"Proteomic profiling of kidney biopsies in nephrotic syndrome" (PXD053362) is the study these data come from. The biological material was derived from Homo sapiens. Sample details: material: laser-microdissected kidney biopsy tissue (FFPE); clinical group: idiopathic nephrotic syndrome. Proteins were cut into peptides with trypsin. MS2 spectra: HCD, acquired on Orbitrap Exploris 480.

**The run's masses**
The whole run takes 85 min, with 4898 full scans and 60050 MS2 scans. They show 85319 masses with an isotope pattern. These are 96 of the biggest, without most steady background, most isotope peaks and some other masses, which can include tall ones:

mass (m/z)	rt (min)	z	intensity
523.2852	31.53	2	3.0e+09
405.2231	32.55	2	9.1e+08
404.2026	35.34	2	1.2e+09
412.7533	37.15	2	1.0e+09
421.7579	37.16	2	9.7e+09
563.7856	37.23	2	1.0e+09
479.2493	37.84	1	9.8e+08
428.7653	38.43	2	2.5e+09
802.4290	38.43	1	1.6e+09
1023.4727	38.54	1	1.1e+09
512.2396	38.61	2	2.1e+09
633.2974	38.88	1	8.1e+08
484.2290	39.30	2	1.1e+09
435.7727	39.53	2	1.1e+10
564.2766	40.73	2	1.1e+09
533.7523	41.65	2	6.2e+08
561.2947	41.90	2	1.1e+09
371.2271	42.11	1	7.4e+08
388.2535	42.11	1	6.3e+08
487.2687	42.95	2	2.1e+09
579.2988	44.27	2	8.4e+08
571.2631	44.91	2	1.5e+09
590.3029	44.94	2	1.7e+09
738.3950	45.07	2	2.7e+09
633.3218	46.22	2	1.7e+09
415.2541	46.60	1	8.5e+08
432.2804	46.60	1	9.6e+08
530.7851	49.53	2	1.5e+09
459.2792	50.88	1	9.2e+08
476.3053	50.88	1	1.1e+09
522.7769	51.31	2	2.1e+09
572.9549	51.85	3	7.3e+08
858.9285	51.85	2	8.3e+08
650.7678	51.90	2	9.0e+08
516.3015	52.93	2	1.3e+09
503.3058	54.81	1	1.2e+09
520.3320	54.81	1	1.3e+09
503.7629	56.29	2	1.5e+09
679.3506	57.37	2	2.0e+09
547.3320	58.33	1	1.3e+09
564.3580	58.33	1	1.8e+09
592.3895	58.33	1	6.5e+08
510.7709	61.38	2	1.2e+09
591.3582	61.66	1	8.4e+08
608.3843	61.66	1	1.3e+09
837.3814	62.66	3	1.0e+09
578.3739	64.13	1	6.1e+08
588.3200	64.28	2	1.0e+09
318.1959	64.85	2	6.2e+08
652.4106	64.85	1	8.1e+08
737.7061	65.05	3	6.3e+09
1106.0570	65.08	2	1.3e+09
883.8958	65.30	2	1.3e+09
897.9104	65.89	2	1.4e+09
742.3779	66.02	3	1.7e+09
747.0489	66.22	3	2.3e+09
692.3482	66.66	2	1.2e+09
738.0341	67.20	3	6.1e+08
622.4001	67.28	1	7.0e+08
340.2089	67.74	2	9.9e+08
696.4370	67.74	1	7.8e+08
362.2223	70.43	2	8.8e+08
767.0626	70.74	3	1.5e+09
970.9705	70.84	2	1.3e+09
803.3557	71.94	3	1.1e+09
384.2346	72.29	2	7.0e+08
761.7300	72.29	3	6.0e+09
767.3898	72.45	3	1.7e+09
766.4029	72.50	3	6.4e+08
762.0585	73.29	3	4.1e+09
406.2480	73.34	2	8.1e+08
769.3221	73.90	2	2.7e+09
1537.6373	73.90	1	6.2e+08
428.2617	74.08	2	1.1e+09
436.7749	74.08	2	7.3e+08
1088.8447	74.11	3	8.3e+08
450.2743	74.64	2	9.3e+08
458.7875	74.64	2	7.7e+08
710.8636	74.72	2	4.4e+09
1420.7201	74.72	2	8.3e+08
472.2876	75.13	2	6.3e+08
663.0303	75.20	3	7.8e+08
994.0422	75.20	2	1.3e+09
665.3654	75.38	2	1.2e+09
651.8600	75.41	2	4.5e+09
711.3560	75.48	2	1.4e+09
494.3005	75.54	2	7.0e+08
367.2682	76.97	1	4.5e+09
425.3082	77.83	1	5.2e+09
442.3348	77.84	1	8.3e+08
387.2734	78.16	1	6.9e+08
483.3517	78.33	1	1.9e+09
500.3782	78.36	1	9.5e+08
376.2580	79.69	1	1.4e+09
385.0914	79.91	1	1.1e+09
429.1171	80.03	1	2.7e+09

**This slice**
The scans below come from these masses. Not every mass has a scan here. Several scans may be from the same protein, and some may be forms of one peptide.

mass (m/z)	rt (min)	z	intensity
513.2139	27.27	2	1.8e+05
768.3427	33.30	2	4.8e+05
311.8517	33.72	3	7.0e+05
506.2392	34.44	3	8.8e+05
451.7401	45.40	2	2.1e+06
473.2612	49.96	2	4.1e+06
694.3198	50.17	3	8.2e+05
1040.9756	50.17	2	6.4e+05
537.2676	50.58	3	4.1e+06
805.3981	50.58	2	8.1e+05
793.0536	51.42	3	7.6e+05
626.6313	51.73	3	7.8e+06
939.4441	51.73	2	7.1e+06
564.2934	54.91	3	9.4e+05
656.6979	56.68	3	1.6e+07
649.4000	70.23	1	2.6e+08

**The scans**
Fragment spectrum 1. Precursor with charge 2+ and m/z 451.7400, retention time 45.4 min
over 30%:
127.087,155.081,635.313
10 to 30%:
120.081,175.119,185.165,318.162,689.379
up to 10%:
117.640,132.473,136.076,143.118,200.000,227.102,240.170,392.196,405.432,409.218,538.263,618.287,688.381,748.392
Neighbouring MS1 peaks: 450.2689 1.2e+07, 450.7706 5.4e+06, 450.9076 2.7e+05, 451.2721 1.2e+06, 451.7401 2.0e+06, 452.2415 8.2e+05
Candidate: GPIPEFSR
Probability correct: 99%
Protein: Lambda-crystallin homolog (CRYL1, Q9Y2S2)
Identified fragments:
ion	m/z
y1	175.12
y3	409.22
y4	538.26
y5	635.31
y5++	318.16
y6	748.39
b2	155.08
y3-NH3	392.20
y5-NH3	618.29
a2	127.09
a3	240.17
internal PE	227.10
immonium F	120.08

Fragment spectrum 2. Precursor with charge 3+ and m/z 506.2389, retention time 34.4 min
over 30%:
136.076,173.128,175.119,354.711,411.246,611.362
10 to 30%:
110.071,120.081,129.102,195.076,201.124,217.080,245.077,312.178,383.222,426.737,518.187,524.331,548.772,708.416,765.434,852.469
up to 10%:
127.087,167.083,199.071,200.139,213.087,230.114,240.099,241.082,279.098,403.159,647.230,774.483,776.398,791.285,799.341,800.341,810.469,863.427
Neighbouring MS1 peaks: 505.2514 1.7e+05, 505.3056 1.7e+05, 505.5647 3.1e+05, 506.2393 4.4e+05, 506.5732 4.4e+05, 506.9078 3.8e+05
Candidate: QEYDESGPSIVHR
Probability correct: 99%
Protein: Actin, cytoplasmic 2 (ACTG1, P63261) (or a close relative)
Identified fragments:
ion	m/z
y1	175.12
y2	312.18
y3	411.25
y4	524.33
y5	611.36
y6	708.42
y6++	354.71
y7	765.43
y7++	383.22
y8	852.47
y8++	426.74
y10++	548.77
b2-H2O	240.10
b2-NH3	241.08
b3-H2O	403.16
b4-H2O	518.19
b5-H2O	647.23
b7-H2O	791.29
a2	230.11
internal SI-CO	173.13
internal ES-H2O	199.07
internal SI	201.12
internal ES	217.08
internal DE	245.08
internal YD	279.10
immonium H	110.07
immonium Y	136.08

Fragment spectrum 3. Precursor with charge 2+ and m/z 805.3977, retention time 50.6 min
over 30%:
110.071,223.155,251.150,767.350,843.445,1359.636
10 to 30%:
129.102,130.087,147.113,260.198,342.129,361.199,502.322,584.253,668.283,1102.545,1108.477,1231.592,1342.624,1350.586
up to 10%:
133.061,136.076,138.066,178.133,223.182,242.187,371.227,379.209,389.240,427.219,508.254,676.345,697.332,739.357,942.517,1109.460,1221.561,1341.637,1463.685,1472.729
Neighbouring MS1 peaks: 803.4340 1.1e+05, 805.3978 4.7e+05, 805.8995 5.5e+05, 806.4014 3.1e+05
Candidate: HIQEC(+57.02)VPEDLELK
Probability correct: 99%
Protein: Lambda-crystallin homolog (CRYL1, Q9Y2S2)
Identified fragments:
ion	m/z
y1	147.11
y2	260.20
y3	389.24
y4	502.32
y7	843.45
y8	942.52
y9	1102.55
y10	1231.59
y11	1359.64
y12	1472.73
b2	251.15
b3	379.21
b4	508.25
b5	668.28
b6	767.35
b9	1108.48
b10	1221.56
b11	1350.59
b12	1463.69
y1-H2O	129.10
y1-NH3	130.09
y2-H2O	242.19
y3-H2O	371.23
y11-H2O	1341.64
y11-NH3	1342.62
b3-H2O	361.20
a2	223.16
a6	739.36
internal PED	342.13
internal PEDLE	584.25
immonium H	110.07

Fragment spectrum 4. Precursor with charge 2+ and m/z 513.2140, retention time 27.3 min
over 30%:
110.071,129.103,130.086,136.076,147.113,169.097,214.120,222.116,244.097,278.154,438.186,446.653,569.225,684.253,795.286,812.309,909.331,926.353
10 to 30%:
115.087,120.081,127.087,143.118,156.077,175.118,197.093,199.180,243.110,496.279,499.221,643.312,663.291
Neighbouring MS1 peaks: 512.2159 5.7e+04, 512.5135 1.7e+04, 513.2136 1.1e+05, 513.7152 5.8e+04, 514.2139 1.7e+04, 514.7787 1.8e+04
Candidate: VNQDMC(+57.02)MK
Probability correct: 99%
Protein: Lambda-crystallin homolog (CRYL1, Q9Y2S2)
Identified fragments:
ion	m/z
y1	147.11
y2	278.15
y3	438.19
y4	569.23
y5	684.25
y6	812.31
y7	926.35
b2	214.12
y1-H2O	129.10
y1-NH3	130.09
y6-NH3	795.29
y7-NH3	909.33
b2-NH3	197.09
internal NQ	243.11

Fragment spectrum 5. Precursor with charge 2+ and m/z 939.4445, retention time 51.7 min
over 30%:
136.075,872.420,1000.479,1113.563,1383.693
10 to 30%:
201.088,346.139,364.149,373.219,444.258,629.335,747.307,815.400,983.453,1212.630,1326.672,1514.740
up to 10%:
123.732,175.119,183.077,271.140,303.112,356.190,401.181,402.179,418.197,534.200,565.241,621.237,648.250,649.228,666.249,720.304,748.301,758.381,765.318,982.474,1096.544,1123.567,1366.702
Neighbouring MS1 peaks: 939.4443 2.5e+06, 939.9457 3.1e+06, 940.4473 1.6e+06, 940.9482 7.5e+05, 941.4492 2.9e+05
Candidate: EAYMGNVLQGGEGQAPTR
Probability correct: 99%
Protein: Acetyl-CoA acetyltransferase, mitochondrial (ACAT1, P24752)
Identified fragments:
ion	m/z
y1	175.12
y3	373.22
y4	444.26
y6	629.34
y7	758.38
y8	815.40
y9	872.42
y10	1000.48
y11	1113.56
y12	1212.63
y13	1326.67
y14	1383.69
y15	1514.74
b2	201.09
b3	364.15
b6	666.25
b7	765.32
y3-NH3	356.19
y10-H2O	982.47
y10-NH3	983.45
y11-NH3	1096.54
b2-H2O	183.08
b3-H2O	346.14
b5-H2O	534.20
b6-H2O	648.25
b6-NH3	649.23
b7-H2O	747.31
b7-NH3	748.30
internal GNV	271.14
internal MGN	303.11
internal MGNV	402.18
immonium Y	136.08

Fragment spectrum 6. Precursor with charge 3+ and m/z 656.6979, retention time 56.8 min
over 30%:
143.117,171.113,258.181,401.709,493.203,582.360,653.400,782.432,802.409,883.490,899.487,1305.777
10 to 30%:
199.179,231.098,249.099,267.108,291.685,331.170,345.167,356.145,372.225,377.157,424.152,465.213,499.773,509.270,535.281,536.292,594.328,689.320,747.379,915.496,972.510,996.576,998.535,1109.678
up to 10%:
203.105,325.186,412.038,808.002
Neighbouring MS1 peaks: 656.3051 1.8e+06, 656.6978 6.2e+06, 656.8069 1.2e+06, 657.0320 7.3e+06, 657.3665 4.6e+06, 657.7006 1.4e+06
Candidate: none found

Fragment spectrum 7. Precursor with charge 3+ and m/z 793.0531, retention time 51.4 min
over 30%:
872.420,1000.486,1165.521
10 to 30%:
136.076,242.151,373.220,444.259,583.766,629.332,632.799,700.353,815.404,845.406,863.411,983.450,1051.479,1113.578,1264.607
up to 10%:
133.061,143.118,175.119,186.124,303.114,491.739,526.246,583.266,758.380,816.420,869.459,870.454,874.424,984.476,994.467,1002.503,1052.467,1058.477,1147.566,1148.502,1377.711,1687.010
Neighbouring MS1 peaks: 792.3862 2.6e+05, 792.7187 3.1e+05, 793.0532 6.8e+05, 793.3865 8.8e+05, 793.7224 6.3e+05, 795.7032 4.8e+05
Candidate: EEVK(+14.02)EAYMGNVLQGGEGQAPTR
Probability correct: 35%
Not ruled out: EEVKE(+14.02)AYMGNVLQGGEGQAPTR, probability 20%; E(+14.02)EVKEAYMGNVLQGGEGQAPTR, probability 20%; EE(+14.02)VKEAYMGNVLQGGEGQAPTR, probability 20%
Protein: Acetyl-CoA acetyltransferase, mitochondrial (ACAT1, P24752)
Identified fragments (best match):
ion	m/z
y1	175.12
y3	373.22
y4	444.26
y6	629.33
y7	758.38
y8	815.40
y9	872.42
y10	1000.49
y11	1113.58
b6	700.35
b7	863.41
b8	994.47
b9	1051.48
b9++	526.25
b10	1165.52
b10++	583.27
b11	1264.61
b11++	632.80
y10-NH3	983.45
y10-H2O++	491.74
b7-H2O	845.41
b10-NH3	1148.50
internal LQ	242.15
internal MGN	303.11
immonium Y	136.08
b10++ isotope	583.77

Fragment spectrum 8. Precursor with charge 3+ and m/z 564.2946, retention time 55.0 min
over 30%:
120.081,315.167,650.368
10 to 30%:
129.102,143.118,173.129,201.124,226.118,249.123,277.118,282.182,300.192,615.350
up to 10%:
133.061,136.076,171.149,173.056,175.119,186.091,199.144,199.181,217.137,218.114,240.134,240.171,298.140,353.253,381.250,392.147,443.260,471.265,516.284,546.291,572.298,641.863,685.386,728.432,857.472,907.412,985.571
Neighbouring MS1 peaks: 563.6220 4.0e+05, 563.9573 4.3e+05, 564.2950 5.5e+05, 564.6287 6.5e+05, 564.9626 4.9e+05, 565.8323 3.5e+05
Candidate: FEDPK(+14.02)FEVIEKPQA
Probability correct: 50%
Not ruled out: FEDPKFE(+14.02)VIEKPQA, probability 35%
Protein: ATP synthase peripheral stalk subunit F6, mitochondrial (ATP5PF, P18859)
Identified fragments (best match):
ion	m/z
y2	218.11
y3	315.17
y4	443.26
y5	572.30
y6	685.39
y11++	650.37
b2	277.12
b3	392.15
b7	907.41
y3-NH3	298.14
y11-NH3++	641.86
a2	249.12
internal PQ	226.12
internal PK(+14.02)	240.17
internal PK(+14.02)FE	516.28
internal PK(+14.02)FEV	615.35
internal PK(+14.02)FEVI	728.43
immonium F	120.08

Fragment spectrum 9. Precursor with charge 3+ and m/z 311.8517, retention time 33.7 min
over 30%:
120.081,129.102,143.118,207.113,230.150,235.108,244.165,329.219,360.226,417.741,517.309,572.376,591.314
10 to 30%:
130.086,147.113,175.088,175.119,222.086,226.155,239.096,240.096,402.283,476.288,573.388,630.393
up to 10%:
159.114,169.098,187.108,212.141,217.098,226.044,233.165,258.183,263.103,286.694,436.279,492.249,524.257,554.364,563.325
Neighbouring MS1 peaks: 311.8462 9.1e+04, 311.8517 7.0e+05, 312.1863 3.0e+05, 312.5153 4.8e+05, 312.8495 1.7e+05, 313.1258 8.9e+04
Candidate: VDFSK(+14.02)VPK
Probability correct: 85%
Protein: Acetyl-CoA acetyltransferase, mitochondrial (ACAT1, P24752)
Identified fragments:
ion	m/z
y1	147.11
y2	244.17
y5	572.38
y5++	286.69
y6++	360.23
y7++	417.74
b5	591.31
y1-H2O	129.10
y1-NH3	130.09
y2-H2O	226.16
y5-H2O	554.36
a2	187.11
internal SK(+14.02)V	329.22
internal FSK(+14.02)V	476.29
internal DFSK(+14.02)	492.25
immonium F	120.08

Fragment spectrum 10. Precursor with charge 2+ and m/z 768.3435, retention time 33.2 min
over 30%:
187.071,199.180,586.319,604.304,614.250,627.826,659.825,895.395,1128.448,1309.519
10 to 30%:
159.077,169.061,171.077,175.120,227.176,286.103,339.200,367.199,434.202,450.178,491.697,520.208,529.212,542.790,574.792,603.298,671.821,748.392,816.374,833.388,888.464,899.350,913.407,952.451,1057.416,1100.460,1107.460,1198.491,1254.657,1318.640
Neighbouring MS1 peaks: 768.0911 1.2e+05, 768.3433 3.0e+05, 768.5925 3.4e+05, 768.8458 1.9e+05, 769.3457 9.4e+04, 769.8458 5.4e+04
Candidate: IISDGGC(+57.02)SC(+57.02)PGDVAK
Probability correct: 75%
Protein: GMP reductase 2 (GMPR2, Q9P2T1), if the peptide is right
Identified fragments:
ion	m/z
y6	586.32
y8	833.39
y11	1107.46
y13	1309.52
b2	227.18
a2	199.18

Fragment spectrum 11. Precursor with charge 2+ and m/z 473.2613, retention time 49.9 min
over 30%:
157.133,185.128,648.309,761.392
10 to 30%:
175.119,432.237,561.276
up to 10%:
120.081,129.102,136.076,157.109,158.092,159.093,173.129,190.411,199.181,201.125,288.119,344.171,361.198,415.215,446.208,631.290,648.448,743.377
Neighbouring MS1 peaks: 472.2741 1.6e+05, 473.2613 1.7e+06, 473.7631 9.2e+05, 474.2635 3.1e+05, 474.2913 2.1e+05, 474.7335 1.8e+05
Candidate: AIISEAWR
Probability correct: 99%
Protein: Lambda-crystallin homolog (CRYL1, Q9Y2S2)
Identified fragments:
ion	m/z
y1	175.12
y2	361.20
y3	432.24
y4	561.28
y5	648.31
y6	761.39
b2	185.13
y1-H2O	157.11
y1-NH3	158.09
y2-NH3	344.17
y6-H2O	743.38
a2	157.13
internal IS-CO	173.13
internal IS	201.13
internal SEA	288.12
immonium W	159.09

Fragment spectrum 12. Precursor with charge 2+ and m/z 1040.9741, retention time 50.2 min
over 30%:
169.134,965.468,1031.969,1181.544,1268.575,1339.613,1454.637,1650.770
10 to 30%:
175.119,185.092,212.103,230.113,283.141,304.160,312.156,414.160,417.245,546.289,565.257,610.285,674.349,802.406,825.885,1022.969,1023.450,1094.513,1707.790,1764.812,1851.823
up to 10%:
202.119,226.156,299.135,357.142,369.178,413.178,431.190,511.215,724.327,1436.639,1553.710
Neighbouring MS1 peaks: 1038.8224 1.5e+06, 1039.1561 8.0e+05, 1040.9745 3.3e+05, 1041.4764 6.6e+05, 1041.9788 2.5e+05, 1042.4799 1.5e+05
Candidate: QTSGGPVDASSEYQQELER
Probability correct: 99%
Protein: ATP synthase peripheral stalk subunit F6, mitochondrial (ATP5PF, P18859)
Identified fragments:
ion	m/z
y1	175.12
y2	304.16
y3	417.25
y4	546.29
y5	674.35
y6	802.41
y7	965.47
y8	1094.51
y9	1181.54
y10	1268.58
y11	1339.61
y12	1454.64
y13	1553.71
y14	1650.77
y14++	825.89
y15	1707.79
y16	1764.81
y17	1851.82
b2	230.11
b5	431.19
y12-H2O	1436.64
b2-H2O	212.10
b3-H2O	299.14
b4-NH3	357.14
b5-H2O	413.18
b5-NH3	414.16
b6-NH3	511.22
b7-NH3	610.29
b8-H2O	724.33
a2	202.12
prec-H2O++	1031.97
internal PVD	312.16
internal GPVD	369.18

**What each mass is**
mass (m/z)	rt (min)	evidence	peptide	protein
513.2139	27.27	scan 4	VNQDMC(+57.02)MK	CRYL1
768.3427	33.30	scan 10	IISDGGC(+57.02)SC(+57.02)PGDVAK (uncertain)	GMPR2, if the peptide is right
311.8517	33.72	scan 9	VDFSK(+14.02)VPK	ACAT1
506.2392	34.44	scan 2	QEYDESGPSIVHR	ACTG1 (or a close relative)
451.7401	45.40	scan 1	GPIPEFSR	CRYL1
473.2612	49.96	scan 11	AIISEAWR	CRYL1
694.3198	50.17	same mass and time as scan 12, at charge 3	QTSGGPVDASSEYQQELER	ATP5PF
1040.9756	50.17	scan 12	QTSGGPVDASSEYQQELER	ATP5PF
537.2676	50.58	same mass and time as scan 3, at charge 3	HIQEC(+57.02)VPEDLELK	CRYL1
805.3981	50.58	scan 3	HIQEC(+57.02)VPEDLELK	CRYL1
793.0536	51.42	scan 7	EEVK(+14.02)EAYMGNVLQGGEGQAPTR (site uncertain)	ACAT1
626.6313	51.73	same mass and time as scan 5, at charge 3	EAYMGNVLQGGEGQAPTR	ACAT1
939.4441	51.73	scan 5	EAYMGNVLQGGEGQAPTR	ACAT1
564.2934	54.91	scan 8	FEDPK(+14.02)FEVIEKPQA (site uncertain)	ATP5PF
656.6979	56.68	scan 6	unassigned	-
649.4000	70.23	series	likely an ethoxylated polymer, in a series with steps of C2H4O	-

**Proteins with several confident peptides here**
- Scans 1, 3, 4 and 11: 4 peptides of Lambda-crystallin homolog (CRYL1, Q9Y2S2). These scans cover residues 90-102, 201-208, 267-274 and 280-287 of its 319 residues.
- Scans 5, 7 and 9: 3 peptides of Acetyl-CoA acetyltransferase, mitochondrial (ACAT1, P24752). These scans cover residues 84-105 and 259-266 of its 427 residues.
- Scans 8 and 12: 2 peptides of ATP synthase peripheral stalk subunit F6, mitochondrial (ATP5PF, P18859). These scans cover residues 55-73 and 95-108 of its 108 residues.